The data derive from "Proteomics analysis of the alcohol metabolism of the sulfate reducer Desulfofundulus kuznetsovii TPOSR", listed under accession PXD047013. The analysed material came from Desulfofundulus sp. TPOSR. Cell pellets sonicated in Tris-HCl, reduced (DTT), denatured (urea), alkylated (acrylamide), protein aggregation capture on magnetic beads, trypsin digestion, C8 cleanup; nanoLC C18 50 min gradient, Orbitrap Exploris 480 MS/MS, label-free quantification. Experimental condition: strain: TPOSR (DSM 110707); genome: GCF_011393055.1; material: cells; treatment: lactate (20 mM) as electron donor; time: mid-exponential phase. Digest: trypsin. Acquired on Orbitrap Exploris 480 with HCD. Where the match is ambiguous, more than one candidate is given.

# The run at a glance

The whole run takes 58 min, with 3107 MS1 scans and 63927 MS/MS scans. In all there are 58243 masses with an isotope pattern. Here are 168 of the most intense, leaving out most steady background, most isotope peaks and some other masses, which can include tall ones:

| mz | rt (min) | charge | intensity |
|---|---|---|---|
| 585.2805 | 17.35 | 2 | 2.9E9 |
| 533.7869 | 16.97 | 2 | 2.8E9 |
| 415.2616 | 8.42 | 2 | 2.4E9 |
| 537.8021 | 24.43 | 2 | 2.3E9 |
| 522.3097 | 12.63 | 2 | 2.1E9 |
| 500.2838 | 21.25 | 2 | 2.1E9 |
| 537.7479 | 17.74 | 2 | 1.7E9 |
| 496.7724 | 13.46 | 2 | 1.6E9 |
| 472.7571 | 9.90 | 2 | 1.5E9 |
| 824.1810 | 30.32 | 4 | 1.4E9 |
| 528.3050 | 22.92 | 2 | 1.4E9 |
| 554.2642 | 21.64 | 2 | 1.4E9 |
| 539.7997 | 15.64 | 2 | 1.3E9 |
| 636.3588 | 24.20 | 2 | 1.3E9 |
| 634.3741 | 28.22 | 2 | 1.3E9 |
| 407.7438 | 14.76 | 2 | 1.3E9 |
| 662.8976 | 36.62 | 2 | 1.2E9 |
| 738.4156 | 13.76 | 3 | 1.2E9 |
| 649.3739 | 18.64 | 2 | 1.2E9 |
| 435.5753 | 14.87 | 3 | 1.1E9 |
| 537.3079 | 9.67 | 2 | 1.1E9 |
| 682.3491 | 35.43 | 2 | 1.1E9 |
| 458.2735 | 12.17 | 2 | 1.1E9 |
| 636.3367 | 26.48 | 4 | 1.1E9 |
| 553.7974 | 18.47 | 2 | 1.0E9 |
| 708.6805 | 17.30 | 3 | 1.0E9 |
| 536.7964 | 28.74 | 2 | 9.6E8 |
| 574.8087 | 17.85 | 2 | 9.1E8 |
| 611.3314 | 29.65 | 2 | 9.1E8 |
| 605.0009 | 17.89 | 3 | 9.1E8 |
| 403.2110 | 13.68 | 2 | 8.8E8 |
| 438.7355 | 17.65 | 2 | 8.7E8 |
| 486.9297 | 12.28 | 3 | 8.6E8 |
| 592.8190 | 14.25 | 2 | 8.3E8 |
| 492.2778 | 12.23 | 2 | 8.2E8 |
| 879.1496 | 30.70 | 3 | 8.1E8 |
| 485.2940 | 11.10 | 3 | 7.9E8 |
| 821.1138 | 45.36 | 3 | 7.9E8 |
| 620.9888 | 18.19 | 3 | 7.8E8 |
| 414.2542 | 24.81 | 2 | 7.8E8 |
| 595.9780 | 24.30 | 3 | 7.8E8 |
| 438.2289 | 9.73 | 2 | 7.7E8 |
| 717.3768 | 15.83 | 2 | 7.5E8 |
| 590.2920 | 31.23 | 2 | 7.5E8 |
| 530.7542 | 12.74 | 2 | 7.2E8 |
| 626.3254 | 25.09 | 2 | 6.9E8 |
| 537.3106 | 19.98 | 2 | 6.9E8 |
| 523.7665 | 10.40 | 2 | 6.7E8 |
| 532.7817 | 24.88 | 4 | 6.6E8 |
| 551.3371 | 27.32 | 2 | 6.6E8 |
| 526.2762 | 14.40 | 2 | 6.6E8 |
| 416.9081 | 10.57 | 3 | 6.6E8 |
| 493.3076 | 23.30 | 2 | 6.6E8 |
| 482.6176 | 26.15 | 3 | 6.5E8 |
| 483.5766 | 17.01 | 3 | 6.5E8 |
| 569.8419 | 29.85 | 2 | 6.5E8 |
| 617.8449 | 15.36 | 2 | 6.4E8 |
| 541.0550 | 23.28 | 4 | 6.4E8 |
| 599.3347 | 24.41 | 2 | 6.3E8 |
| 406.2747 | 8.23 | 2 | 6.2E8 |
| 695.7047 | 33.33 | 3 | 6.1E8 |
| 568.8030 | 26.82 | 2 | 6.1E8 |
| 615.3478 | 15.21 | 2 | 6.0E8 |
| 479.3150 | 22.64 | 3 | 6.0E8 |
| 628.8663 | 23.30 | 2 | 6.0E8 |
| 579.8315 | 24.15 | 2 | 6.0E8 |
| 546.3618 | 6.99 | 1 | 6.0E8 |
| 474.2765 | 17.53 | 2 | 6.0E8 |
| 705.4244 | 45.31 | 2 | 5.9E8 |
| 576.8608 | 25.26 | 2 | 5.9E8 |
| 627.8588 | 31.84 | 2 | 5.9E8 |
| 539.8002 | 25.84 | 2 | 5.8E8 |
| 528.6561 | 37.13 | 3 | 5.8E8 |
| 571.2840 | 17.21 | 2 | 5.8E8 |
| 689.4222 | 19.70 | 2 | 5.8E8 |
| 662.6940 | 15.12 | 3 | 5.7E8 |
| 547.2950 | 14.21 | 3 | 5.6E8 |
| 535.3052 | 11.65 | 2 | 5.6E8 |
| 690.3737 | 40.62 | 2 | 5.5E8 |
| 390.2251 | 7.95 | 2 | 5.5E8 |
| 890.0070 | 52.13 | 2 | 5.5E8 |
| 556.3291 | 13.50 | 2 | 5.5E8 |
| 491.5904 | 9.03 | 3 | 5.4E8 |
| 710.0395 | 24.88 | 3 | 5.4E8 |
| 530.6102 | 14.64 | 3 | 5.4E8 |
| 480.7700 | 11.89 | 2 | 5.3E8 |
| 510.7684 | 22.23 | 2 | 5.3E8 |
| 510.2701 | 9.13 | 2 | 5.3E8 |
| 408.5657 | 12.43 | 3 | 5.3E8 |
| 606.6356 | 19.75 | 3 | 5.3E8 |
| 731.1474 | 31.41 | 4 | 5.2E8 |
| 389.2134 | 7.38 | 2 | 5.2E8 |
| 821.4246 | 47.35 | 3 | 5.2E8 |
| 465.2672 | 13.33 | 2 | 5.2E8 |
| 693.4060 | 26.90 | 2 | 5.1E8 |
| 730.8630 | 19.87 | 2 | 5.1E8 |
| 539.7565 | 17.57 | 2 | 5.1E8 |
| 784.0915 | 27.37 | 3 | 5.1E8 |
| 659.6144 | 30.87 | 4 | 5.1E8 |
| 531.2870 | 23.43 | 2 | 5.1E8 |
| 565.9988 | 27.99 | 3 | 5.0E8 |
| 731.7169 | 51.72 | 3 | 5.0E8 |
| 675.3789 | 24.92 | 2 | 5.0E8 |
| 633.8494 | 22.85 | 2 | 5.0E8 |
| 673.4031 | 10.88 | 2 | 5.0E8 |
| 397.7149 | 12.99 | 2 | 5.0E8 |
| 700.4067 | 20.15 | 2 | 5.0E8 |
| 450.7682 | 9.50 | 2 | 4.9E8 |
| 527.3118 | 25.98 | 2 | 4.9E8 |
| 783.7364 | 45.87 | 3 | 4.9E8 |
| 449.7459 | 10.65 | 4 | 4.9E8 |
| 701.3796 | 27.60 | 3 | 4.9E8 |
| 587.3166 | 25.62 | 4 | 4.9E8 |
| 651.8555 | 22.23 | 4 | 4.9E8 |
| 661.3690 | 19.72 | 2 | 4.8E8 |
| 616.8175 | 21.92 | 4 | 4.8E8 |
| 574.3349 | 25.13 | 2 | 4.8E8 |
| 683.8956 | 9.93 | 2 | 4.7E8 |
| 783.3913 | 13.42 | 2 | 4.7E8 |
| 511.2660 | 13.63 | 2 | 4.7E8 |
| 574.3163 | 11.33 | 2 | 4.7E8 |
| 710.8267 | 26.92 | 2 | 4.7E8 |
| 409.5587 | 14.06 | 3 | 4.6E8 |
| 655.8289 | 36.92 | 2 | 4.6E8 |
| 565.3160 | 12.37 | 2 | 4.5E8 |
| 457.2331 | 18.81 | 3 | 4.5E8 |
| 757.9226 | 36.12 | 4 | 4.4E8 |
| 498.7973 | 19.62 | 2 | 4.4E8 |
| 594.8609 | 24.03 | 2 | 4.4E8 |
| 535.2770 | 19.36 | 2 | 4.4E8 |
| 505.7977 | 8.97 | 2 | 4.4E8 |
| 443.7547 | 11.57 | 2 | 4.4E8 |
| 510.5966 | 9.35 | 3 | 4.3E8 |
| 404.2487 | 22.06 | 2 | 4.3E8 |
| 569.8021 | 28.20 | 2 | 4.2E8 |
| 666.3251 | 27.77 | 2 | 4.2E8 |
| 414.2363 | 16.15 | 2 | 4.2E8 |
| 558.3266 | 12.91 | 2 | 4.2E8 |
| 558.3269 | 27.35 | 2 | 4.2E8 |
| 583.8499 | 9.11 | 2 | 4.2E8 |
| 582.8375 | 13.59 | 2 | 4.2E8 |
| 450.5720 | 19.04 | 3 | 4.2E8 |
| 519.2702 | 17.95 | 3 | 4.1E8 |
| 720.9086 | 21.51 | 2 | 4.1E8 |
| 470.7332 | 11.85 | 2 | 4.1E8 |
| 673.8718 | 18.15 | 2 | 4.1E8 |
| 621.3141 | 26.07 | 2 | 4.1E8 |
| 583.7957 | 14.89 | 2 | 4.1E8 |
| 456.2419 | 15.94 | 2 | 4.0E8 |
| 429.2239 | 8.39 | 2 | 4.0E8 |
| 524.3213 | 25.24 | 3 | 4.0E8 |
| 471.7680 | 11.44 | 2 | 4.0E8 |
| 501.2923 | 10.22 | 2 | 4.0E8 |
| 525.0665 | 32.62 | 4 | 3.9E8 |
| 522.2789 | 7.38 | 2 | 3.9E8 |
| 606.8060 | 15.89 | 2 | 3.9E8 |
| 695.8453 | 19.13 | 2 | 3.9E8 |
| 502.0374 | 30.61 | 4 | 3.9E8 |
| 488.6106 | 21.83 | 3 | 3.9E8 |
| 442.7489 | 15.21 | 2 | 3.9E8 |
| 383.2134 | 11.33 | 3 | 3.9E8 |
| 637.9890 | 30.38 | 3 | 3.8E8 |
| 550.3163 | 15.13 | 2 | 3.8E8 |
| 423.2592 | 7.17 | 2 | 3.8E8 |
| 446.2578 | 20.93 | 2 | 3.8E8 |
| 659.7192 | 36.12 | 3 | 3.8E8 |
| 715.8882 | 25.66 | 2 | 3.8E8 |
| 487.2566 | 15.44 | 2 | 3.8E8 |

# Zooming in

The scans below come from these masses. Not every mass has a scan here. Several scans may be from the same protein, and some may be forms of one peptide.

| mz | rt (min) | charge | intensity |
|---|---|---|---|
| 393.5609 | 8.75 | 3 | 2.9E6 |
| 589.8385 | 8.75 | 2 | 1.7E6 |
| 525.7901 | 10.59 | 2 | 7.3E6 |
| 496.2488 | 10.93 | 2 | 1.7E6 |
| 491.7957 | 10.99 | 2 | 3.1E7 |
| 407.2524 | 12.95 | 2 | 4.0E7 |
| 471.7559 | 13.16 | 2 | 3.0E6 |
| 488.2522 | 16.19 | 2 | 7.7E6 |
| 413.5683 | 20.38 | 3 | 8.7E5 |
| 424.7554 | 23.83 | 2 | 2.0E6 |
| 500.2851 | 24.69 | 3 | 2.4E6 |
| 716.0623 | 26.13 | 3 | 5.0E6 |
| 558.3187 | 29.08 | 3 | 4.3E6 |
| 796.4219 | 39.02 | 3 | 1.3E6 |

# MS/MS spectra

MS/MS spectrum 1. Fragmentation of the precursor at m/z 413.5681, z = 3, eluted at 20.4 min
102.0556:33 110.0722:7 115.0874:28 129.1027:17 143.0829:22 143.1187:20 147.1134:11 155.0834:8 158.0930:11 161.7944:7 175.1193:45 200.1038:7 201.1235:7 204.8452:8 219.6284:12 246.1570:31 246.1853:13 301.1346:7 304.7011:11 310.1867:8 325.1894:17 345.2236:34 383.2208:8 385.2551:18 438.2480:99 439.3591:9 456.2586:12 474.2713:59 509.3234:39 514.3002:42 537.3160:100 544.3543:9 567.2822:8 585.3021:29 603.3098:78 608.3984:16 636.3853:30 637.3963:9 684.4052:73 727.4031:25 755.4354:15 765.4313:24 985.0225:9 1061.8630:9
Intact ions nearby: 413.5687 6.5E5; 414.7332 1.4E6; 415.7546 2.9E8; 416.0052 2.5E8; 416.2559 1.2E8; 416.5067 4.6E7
Interpreted peaks: y1+ (175.1193), y2+ (246.1570), y3+ (345.2236), y4+ (474.2713), y5+ (603.3098), b4+ (438.2480), b4++ (219.6284), b5+ (537.3160), b6+ (636.3853), b7+ (765.4313), b7++ (383.2208), y1-NH3+ (158.0930), y4-H2O+ (456.2586), y5-H2O+ (585.3021), b6-NH3++ (310.1867), a5+ (509.3234), immonium E (102.0556)
Peptide call: [Glu->pyro-Glu]-EGLRVVEEVAR [likely]

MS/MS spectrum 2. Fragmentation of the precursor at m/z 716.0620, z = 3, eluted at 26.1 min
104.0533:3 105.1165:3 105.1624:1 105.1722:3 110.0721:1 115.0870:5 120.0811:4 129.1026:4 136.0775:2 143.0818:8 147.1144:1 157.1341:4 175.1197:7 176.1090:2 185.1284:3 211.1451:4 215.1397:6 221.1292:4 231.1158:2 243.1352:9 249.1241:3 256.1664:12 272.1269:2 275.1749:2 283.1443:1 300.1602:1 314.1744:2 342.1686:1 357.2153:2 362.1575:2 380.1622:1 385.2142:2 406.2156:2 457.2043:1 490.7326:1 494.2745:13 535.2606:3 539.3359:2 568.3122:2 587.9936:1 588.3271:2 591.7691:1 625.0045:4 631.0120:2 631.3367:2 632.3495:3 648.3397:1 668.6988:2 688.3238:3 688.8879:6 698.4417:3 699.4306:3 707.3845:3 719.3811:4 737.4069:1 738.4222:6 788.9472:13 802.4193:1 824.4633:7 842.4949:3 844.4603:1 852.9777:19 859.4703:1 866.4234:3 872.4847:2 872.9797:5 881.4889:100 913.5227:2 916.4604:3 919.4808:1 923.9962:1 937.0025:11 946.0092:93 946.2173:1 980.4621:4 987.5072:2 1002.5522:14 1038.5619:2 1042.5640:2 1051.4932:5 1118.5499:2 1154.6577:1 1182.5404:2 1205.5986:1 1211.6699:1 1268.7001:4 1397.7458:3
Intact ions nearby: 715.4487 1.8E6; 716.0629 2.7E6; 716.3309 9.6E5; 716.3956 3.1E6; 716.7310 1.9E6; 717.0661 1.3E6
Interpreted peaks: y1+ (175.1197), y4+ (494.2745), y9++ (568.3122), y10++ (632.3495), y11++ (688.8879), y12++ (738.4222), y13++ (788.9472), y14++ (824.4633), y15++ (852.9777), y16++ (881.4889), y17++ (946.0092), y17+++ (631.0120), y18++ (1002.5522), y18+++ (668.6988), b2+ (143.0818), b3+ (256.1664), b4+ (385.2142), y6-H2O+ (719.3811), y15-NH3++ (844.4603), y16-H2O++ (872.4847), y16-NH3++ (872.9797), y17-H2O++ (937.0025), a2+ (115.0870), a4+ (357.2153), int AI-CO (157.1341), int AI (185.1284), int IE-CO (215.1397), int IE (243.1352), int AIE (314.1744), immonium F (120.0811)
Peptide call: AAIEGGATVIQLREKDFTAR [near certain]
Likely co-fragmented peptide: FTMANM[Oxidation]AIEMGAK, charge 2, m/z 715.83; its peaks: y1+ (147.1144), b2+ (249.1241), y3+ (275.1749), b3+ (380.1622), y4+ (406.2156), y5+ (535.2606), y6+ (648.3397), y9+ (980.4621), y10+ (1051.4932), y11+ (1182.5404)

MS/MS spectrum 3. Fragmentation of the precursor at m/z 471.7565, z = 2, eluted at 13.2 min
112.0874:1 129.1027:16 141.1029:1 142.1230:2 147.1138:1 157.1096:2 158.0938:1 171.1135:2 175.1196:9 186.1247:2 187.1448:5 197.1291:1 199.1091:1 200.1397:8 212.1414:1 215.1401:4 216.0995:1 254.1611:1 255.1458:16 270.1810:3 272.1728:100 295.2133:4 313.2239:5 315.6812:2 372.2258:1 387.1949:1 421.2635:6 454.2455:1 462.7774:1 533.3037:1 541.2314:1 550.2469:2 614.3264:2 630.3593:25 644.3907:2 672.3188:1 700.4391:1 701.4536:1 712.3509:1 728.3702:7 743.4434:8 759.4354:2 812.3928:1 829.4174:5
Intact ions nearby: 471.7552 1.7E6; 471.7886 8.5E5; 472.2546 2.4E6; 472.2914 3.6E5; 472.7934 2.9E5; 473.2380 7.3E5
Interpreted peaks: y1+ (175.1196), y2+ (272.1728), y5+ (614.3264), y6+ (728.3702), y7+ (829.4174), b2+ (215.1401), y1-H2O+ (157.1096), y1-NH3+ (158.0938), y2-H2O+ (254.1611), y2-NH3+ (255.1458), y7-NH3+ (812.3928), b2-H2O+ (197.1291), a2+ (187.1448), int TN (216.0995), immonium R-NH3 (112.0874)
Peptide call: ITNNLDPR [near certain]

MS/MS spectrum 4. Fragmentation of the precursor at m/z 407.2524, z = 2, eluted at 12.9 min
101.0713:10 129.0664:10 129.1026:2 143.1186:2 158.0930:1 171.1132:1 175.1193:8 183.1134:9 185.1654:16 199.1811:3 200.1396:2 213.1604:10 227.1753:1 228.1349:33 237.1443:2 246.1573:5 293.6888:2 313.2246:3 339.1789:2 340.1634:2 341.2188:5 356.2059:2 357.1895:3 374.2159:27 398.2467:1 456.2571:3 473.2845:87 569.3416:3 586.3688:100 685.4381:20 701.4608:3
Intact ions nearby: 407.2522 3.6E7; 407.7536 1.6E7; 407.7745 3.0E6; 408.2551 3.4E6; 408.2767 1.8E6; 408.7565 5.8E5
Interpreted peaks: y1+ (175.1193), y2+ (246.1573), y3+ (374.2159), y4+ (473.2845), y4++ (237.1443), y5+ (586.3688), y5++ (293.6888), y6+ (685.4381), b2+ (129.0664), b3+ (228.1349), b4+ (341.2188), y1-NH3+ (158.0930), y3-H2O+ (356.2059), y3-NH3+ (357.1895), y4-NH3+ (456.2571), y5-NH3+ (569.3416), a2+ (101.0713), a3+ (200.1396), a4+ (313.2246), p-H2O++ (398.2467), int AV-CO (143.1186), int AV (171.1132), int VL-CO (185.1654), int VL (213.1604)
Peptide call: GAVLVQAR [near certain]

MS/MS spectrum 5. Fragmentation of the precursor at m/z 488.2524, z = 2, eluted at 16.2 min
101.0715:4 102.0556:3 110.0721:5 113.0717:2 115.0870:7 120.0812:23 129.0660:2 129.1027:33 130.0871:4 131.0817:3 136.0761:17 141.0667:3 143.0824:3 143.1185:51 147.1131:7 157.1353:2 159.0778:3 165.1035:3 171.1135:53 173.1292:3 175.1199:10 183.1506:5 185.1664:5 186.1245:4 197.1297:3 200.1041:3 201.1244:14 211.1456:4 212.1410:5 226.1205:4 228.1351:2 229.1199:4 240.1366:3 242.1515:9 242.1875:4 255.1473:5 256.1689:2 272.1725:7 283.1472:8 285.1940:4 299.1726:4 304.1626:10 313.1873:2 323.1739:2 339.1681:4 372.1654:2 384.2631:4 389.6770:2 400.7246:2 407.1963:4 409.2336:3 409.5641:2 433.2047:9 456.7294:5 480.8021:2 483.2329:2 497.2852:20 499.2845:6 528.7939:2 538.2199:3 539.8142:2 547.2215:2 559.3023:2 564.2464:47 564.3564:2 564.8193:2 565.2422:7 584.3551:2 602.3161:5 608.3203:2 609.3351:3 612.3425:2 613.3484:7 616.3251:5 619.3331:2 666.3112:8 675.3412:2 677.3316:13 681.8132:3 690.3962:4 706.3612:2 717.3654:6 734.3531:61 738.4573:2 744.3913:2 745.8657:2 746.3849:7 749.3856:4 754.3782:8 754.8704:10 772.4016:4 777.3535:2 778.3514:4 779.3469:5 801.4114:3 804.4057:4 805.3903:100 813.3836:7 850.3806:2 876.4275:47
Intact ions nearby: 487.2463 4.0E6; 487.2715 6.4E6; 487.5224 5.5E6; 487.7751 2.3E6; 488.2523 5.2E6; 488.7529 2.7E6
Interpreted peaks: y1+ (175.1199), y2+ (304.1626), y3+ (433.2047), y4+ (564.2464), y5+ (677.3316), y5++ (339.1681), y6+ (734.3531), y7+ (805.3903), y8+ (876.4275), b2+ (171.1135), b3+ (242.1515), b4+ (299.1726), y4-NH3+ (547.2215), a2+ (143.1185), int AG-CO (101.0715), int AA-CO (115.0870), int AG (129.0660), int AA (143.0824), int AAG (200.1041), int AAGI (313.1873), immonium E (102.0556)
Peptide call: VAAGIMEER [near certain]

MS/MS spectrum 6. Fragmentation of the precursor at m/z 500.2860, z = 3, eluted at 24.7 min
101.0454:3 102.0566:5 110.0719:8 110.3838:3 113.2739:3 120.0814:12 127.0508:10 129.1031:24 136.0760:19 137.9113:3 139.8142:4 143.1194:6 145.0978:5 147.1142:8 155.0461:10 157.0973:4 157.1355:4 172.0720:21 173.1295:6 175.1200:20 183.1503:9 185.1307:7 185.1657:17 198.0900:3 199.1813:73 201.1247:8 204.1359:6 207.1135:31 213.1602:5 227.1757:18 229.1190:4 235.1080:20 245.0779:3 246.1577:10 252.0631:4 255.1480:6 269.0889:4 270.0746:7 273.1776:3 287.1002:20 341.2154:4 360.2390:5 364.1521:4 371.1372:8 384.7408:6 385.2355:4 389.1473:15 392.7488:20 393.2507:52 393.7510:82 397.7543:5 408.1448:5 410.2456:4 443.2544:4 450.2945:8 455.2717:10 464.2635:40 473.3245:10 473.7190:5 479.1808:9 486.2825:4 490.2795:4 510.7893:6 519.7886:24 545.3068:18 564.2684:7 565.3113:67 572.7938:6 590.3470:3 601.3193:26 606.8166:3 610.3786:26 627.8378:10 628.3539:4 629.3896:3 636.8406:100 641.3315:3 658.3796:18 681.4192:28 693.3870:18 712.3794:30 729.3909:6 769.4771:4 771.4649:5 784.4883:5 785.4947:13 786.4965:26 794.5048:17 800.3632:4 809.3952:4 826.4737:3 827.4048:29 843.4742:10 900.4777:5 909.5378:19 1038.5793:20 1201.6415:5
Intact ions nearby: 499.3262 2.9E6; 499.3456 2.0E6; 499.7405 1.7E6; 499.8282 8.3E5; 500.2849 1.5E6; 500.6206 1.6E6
Interpreted peaks: y1+ (147.1142), y2+ (204.1359), y3+ (360.2390), y4+ (473.3245), y5+ (610.3786), y6+ (681.4192), y6++ (341.2154), y7+ (794.5048), y7++ (397.7543), y8+ (909.5378), y8++ (455.2717), y9+ (1038.5793), y9++ (519.7886), y10+ (1201.6415), y10++ (601.3193), y11++ (636.8406), y12++ (693.3870), b2+ (227.1757), y1-H2O+ (129.1031), y9-H2O++ (510.7893), y11-H2O++ (627.8378), a2+ (199.1813), int AYE (364.1521), int YED (408.1448), int AYED (479.1808), immonium E (102.0566), immonium H (110.0719), immonium Y (136.0760)
Peptide call: IIAYEDLAHLRGK [near certain]
Likely co-fragmented peptide: GNDFTAFAR, charge 2, m/z 499.74; its peaks: b2+ (172.0720), y1+ (175.1200), y2+ (246.1577), b3+ (287.1002), y4+ (464.2635), y5+ (565.3113), y6+ (712.3794)

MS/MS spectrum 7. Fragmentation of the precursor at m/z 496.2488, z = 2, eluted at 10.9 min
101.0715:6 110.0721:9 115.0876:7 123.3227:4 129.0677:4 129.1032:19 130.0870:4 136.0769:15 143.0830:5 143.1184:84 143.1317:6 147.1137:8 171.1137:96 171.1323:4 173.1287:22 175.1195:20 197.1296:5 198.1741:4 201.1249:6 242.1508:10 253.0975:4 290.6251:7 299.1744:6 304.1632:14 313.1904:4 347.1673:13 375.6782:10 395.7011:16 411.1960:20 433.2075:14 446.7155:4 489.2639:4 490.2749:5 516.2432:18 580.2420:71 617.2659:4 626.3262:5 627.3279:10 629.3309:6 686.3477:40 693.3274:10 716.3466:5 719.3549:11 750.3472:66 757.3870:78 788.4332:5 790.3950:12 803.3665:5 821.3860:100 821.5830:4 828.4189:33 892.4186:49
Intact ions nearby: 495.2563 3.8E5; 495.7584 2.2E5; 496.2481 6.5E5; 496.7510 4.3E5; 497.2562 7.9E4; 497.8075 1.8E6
Compared with scan 5, this peptide measures about 15.99 Da heavier. Shared peaks include scan 5's b2+, b3+, b4+, y1+, y2+ and y3+. Shifted by that mass, divided by the ion's charge: that scan's y4+ to 580.2420, y5+ to 693.3274, y5++ to 347.1673, y6+ to 750.3472, y7+ to 821.3860.
Interpreted peaks: y1+ (175.1195), y2+ (304.1632), y3+ (433.2075), y4+ (580.2420), y4++ (290.6251), y5+ (693.3274), y5++ (347.1673), y6+ (750.3472), y6++ (375.6782), y7+ (821.3860), y7++ (411.1960), y8+ (892.4186), y8++ (446.7155), b2+ (171.1137), b3+ (242.1508), b4+ (299.1744), y4-CH4SO+ (516.2432), y5-CH4SO+ (629.3309), y6-CH4SO+ (686.3477), y7-CH4SO+ (757.3870), a2+ (143.1184), int AG-CO (101.0715), int AA-CO (115.0876), int AG (129.0677), int AA (143.0830), int AAGI (313.1904)
Peptide call: VAAGIM[Oxidation]EER [near certain]

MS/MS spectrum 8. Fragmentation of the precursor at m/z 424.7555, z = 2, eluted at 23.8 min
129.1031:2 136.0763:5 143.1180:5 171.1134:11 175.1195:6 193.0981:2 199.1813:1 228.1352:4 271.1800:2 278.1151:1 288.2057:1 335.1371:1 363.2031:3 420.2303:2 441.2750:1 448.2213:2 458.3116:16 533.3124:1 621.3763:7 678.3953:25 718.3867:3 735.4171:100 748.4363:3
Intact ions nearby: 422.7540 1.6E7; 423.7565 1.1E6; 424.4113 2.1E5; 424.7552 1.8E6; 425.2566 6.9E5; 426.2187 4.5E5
Interpreted peaks: y1+ (175.1195), y2+ (288.2057), y4+ (458.3116), y5+ (621.3763), y6+ (678.3953), y7+ (735.4171), b2+ (171.1134), b3+ (228.1352), b5+ (448.2213), y2-NH3+ (271.1800), y7-NH3+ (718.3867), a2+ (143.1180), int GGY (278.1151), int GGYG (335.1371), immonium Y (136.0763)
Peptide call: IGGYGLIR [near certain]

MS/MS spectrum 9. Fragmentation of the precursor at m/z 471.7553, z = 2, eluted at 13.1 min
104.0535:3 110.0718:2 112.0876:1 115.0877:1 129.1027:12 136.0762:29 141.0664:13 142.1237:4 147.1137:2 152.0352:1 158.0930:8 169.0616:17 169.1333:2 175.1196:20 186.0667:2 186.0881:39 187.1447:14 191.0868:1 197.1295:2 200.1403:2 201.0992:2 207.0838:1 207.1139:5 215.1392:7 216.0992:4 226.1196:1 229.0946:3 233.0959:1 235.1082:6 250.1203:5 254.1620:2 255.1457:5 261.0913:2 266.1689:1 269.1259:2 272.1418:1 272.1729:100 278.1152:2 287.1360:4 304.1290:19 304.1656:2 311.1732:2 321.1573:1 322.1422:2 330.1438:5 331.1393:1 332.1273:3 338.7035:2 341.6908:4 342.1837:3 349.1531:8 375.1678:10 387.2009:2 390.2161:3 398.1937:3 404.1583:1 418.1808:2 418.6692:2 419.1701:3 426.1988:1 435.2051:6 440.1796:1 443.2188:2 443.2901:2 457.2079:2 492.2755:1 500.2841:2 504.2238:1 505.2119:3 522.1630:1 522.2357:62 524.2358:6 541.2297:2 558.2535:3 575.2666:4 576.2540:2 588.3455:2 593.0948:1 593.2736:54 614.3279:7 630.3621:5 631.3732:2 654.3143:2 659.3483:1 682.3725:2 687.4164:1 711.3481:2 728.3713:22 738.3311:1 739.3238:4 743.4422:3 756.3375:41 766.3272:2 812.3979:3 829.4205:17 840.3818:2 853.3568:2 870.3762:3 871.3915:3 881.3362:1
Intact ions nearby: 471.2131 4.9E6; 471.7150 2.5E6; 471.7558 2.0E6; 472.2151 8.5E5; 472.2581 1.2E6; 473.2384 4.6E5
The same precursor as scan 3 and at about the same time. Shared peaks include that scan's b2+, y1+, y2+, y5+, y6+ and y7+.
Interpreted peaks: y1+ (175.1196), y2+ (272.1729), y3+ (387.2009), y4+ (500.2841), y5+ (614.3279), y6+ (728.3713), y7+ (829.4205), b2+ (215.1392), y1-NH3+ (158.0930), y2-H2O+ (254.1620), y2-NH3+ (255.1457), y6-NH3+ (711.3481), y7-NH3+ (812.3979), b2-H2O+ (197.1295), b3-H2O+ (311.1732), b4-NH3+ (426.1988), b6-NH3+ (654.3143), a2+ (187.1447), int TNN (330.1438), int NNLD (457.2079), immonium R-NH3 (112.0876)
Peptide call: ITNNLDPR [near certain]
Likely co-fragmented peptide: ANYASMER, charge 2, m/z 471.21; its peaks: b2+ (186.0881), b3+ (349.1531), y3+ (435.2051), y4+ (522.2357), y5+ (593.2736), y6+ (756.3375), y7+ (870.3762)

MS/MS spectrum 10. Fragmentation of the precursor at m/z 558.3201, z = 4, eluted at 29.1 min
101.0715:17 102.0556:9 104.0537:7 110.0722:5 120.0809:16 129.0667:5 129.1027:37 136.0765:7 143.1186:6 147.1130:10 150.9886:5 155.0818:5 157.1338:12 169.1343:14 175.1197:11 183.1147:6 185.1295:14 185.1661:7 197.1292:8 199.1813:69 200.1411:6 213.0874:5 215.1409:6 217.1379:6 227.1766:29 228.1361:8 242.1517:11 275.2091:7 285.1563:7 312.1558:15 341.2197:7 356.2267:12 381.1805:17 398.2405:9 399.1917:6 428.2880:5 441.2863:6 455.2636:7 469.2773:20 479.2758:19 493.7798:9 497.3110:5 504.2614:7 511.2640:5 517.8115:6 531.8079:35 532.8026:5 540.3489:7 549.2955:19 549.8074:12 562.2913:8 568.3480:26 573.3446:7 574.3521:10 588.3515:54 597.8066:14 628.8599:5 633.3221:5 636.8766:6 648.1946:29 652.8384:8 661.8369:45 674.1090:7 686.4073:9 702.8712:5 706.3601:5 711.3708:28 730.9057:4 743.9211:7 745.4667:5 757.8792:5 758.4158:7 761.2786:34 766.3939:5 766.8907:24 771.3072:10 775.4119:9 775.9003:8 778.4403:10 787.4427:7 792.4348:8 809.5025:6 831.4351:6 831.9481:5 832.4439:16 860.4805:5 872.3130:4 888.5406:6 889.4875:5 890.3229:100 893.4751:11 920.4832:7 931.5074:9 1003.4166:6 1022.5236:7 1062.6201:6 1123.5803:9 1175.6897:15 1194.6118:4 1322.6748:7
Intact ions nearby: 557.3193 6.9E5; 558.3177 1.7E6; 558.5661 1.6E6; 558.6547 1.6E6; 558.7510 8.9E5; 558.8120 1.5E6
Interpreted peaks: none made
Peptide call: none found
A peptide near this m/z would explain some peaks: LAGGVAVIQVGAATETEMKEKK, charge 4, m/z 558.31; its peaks: y1+ (147.1130), b2+ (185.1295), b3+ (242.1517), y2+ (275.2091), b5+ (398.2405), b6+ (469.2773), b7+ (568.3480), y7+ (893.4751), y8+ (1022.5236)

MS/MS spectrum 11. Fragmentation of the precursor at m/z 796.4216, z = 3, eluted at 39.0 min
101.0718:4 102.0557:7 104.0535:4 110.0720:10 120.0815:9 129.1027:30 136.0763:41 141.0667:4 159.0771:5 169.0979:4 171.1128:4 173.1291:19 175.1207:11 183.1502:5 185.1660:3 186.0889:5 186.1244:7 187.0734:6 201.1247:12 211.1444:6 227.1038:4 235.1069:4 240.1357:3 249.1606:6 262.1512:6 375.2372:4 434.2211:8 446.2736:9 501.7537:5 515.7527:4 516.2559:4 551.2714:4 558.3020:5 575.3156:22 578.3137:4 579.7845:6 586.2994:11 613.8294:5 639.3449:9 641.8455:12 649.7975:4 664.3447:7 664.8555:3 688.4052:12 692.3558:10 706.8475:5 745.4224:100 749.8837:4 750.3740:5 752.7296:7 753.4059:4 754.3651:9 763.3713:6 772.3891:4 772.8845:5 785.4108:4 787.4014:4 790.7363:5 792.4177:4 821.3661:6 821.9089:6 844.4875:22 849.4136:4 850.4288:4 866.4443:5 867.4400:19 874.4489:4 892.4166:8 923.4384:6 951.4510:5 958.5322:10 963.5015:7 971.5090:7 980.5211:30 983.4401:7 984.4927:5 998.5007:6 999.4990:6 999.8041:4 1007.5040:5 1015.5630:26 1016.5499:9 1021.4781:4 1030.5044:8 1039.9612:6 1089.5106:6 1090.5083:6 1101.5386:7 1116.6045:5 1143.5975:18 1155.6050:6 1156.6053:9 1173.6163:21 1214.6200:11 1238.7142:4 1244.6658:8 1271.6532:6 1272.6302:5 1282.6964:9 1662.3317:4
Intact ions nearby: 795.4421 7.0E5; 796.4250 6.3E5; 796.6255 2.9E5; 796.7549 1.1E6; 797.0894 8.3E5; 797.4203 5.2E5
Interpreted peaks: y1+ (175.1207), y2+ (262.1512), y3+ (375.2372), y4+ (446.2736), y5+ (575.3156), y6+ (688.4052), y7+ (745.4224), y8+ (844.4875), y9+ (958.5322), y10+ (1015.5630), y11+ (1116.6045), y12+ (1173.6163), y13+ (1244.6658), b2+ (211.1444), b8+ (867.4400), b8++ (434.2211), b9+ (980.5211), b10+ (1143.5975), b11+ (1214.6200), b12+ (1271.6532), b15++ (772.3891), b16++ (821.9089), b17++ (850.4288), y12-H2O+ (1155.6050), y12-NH3+ (1156.6053), y12-H2O++ (578.3137), y13-H2O++ (613.8294), y17-NH3++ (866.4443), b8-H2O+ (849.4136), b15-H2O++ (763.3713), b20-NH3++ (998.5007), a2+ (183.1502), p-NH3+++ (790.7363), int GT-H2O (141.0667), int GT (159.0771), int GI (171.1128), int LS-CO (173.1291), int LS (201.1247), int YA (235.1069), immonium E (102.0557), immonium H (110.0720), immonium F (120.0815), immonium Y (136.0763), b15++ iso1 (772.8845)
Peptide call: IPGSHFLDLYAGTGNVGIEALSR [near certain]

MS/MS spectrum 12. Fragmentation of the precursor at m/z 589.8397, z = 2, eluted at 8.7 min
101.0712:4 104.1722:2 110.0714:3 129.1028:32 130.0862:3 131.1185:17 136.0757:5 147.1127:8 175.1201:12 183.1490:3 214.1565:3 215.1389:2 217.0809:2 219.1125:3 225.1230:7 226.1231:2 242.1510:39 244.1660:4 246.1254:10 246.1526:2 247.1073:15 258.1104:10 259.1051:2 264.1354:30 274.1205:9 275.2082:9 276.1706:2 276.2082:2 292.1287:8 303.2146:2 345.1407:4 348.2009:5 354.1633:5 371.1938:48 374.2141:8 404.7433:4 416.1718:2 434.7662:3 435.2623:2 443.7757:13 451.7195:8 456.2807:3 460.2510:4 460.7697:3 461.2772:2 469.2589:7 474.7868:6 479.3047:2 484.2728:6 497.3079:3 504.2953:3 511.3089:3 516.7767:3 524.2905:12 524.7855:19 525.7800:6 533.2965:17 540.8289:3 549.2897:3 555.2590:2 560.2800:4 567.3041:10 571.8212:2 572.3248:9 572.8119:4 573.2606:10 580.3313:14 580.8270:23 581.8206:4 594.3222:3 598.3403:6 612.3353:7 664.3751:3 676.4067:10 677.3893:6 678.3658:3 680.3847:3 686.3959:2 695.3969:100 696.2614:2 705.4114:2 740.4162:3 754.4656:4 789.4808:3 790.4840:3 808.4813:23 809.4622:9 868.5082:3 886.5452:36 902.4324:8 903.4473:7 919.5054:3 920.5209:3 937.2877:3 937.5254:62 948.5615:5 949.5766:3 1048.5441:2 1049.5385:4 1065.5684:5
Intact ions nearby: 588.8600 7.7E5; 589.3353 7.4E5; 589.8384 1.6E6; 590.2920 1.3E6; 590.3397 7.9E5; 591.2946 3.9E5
Interpreted peaks: y1+ (147.1127), y2+ (303.2146), y4+ (511.3089), y5+ (598.3403), y6+ (695.3969), y6++ (348.2009), y7+ (808.4813), y7++ (404.7433), y8+ (937.5254), y8++ (469.2589), y9+ (1065.5684), y9++ (533.2965), b2+ (242.1510), b3+ (371.1938), b4+ (484.2728), b9++ (516.7767), y1-H2O+ (129.1028), y1-NH3+ (130.0862), y5-H2O+ (580.3313), y6-H2O+ (677.3893), y6-NH3+ (678.3658), y7-H2O+ (790.4840), y8-H2O+ (919.5054), y8-H2O++ (460.2510), y9-NH3+ (1048.5441), y9-H2O++ (524.2905), y9-NH3++ (524.7855), b2-NH3+ (225.1230), b3-NH3+ (354.1633), a2+ (214.1565), a4+ (456.2807), p-H2O++ (580.8270), int QE (258.1104), int PSHAR (549.2897), immonium Q (101.0712), immonium H (110.0714)
Peptide call: IQELPSHARK [near certain]

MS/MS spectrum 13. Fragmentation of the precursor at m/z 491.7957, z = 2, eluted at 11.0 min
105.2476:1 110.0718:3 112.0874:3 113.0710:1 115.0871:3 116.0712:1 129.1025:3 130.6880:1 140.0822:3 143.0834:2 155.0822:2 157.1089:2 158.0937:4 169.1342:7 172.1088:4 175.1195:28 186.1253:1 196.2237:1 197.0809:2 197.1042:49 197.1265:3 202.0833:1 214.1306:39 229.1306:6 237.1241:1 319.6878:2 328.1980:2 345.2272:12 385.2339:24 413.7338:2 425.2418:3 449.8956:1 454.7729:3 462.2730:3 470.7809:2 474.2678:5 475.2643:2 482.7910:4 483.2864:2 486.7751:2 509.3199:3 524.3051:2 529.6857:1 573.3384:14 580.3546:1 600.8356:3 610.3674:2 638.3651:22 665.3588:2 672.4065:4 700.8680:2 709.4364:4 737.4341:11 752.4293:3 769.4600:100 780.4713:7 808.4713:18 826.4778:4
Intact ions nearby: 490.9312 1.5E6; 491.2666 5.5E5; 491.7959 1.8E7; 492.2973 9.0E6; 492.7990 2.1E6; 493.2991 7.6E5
Interpreted peaks: y1+ (175.1195), y3+ (345.2272), y4+ (474.2678), y5+ (573.3384), y6+ (672.4065), y7+ (769.4600), y7++ (385.2339), b2+ (214.1306), b5+ (509.3199), b6+ (638.3651), b6++ (319.6878), b7+ (737.4341), b8+ (808.4713), y1-H2O+ (157.1089), y1-NH3+ (158.0937), y2-NH3+ (229.1306), y3-NH3+ (328.1980), y7-NH3+ (752.4293), y8-NH3++ (454.7729), b2-NH3+ (197.1042), a6+ (610.3674), a7+ (709.4364), a8+ (780.4713), p-H2O++ (482.7910), p-NH3++ (483.2864), int PVVE (425.2418), immonium R-NH3 (112.0874)
Peptide call: GRPVVEVAR [near certain]

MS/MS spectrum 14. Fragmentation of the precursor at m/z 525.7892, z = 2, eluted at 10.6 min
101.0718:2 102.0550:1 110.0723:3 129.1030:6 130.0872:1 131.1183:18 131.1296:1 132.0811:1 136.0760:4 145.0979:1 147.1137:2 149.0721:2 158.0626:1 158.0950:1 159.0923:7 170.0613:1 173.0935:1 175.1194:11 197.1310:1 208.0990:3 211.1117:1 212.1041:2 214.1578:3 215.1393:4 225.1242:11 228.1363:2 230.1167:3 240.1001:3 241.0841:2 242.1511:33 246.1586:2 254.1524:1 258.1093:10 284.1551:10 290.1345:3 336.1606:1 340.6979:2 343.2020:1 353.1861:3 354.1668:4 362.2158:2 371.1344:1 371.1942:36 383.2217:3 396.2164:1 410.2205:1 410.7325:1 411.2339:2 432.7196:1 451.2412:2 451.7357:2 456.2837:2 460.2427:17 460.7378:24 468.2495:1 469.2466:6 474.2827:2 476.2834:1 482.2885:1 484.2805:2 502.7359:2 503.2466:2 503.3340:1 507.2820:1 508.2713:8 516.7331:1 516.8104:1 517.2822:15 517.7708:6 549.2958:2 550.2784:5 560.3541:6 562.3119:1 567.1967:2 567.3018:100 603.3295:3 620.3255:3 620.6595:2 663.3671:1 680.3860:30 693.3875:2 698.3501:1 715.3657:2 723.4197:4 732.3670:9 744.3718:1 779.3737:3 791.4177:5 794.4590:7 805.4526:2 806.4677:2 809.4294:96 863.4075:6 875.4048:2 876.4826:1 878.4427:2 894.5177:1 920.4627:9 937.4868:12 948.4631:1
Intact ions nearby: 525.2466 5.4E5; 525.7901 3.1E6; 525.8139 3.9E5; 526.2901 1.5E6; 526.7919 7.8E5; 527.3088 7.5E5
Compared with scan 12, this peptide measures about 128.10 Da lighter. Shared peaks include that scan's b2+, b3+ and b4+. Moved by the same mass, divided by the ion's charge: scan 12's y2+ to 175.1194 (y1+ here), y6+ to 567.3018 (y5+ here), y6++ to 284.1551 (y5++ here), y7+ to 680.3860 (y6+ here), y7++ to 340.6979 (y6++ here).
Interpreted peaks: y1+ (175.1194), y2+ (246.1586), y3+ (383.2217), y5+ (567.3018), y5++ (284.1551), y6+ (680.3860), y6++ (340.6979), y7+ (809.4294), y8+ (937.4868), y8++ (469.2466), b2+ (242.1511), b3+ (371.1942), b4+ (484.2805), y1-NH3+ (158.0950), y5-H2O+ (549.2958), y5-NH3+ (550.2784), y6-NH3+ (663.3671), y7-H2O+ (791.4177), y7-H2O++ (396.2164), y8-NH3+ (920.4627), y8-H2O++ (460.2427), y8-NH3++ (460.7378), b2-NH3+ (225.1242), b3-H2O+ (353.1861), b3-NH3+ (354.1668), a2+ (214.1578), a3+ (343.2020), a4+ (456.2837), p-NH3++ (517.2822), int QELP (468.2495), immonium Q (101.0718), immonium E (102.0550), immonium H (110.0723)
Peptide call: IQELPSHAR [near certain]
Likely co-fragmented peptide: QEAYGSLKR, charge 2, m/z 526.28; its peaks: b2+ (258.1093), y4+ (503.3340), y5+ (560.3541), y6+ (723.4197), y7+ (794.4590)

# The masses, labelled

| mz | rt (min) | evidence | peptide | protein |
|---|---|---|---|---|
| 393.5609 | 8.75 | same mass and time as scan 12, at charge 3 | IQELPSHARK | Isoprenyl transferase (A0A1M6B3B6) |
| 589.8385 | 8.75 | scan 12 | IQELPSHARK | Isoprenyl transferase (A0A1M6B3B6) |
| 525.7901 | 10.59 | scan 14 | IQELPSHAR | Isoprenyl transferase (A0A1M6B3B6) |
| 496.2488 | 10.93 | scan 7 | VAAGIM[Oxidation]EER | Negative regulator of flagellin synthesis (A0A1M6FYY7) |
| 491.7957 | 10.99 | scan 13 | GRPVVEVAR | thiE |
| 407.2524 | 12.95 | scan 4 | GAVLVQAR | thiE |
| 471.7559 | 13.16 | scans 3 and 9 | ITNNLDPR | Negative regulator of flagellin synthesis (A0A1M6FYY7) |
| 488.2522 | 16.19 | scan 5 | VAAGIMEER | Negative regulator of flagellin synthesis (A0A1M6FYY7) |
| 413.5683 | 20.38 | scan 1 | [Glu->pyro-Glu]-EGLRVVEEVAR (uncertain) | thiE, if the peptide is right |
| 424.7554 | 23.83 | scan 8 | IGGYGLIR | NADH-quinone oxidoreductase subunit M (A0A1M6KW85) |
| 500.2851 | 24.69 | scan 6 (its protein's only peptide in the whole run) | IIAYEDLAHLRGK | Transposase (A0A1M6D6S1) (rests on one peptide) |
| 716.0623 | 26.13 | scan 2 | AAIEGGATVIQLREKDFTAR | thiE |
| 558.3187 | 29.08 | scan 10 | unlabelled | - |
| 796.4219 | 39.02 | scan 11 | IPGSHFLDLYAGTGNVGIEALSR | 16S rRNA (Guanine(966)-N(2))-methyltransferase RsmD (A0A1M6KGM6) |

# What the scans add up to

- Scans 2, 4 and 13: 3 peptides of Thiamine-phosphate synthase (thiE, A0A1M6JLT5, Desulfofundulus thermosubterraneus). These scans cover residues 116-123 and 226-254 of its 421 residues. Scan 1 may belong here too.
- Scans 3, 5, 7 and 9: 2 peptides of Negative regulator of flagellin synthesis (SAMN02745219_01600, A0A1M6FYY7, Desulfofundulus thermosubterraneus). These scans cover residues 3-10 and 86-94 of its 100 residues.
- Scans 12 and 14: 2 peptides of Isoprenyl transferase (SAMN02745219_00293, A0A1M6B3B6, Desulfofundulus thermosubterraneus). These scans cover residues 129-138 of its 274 residues.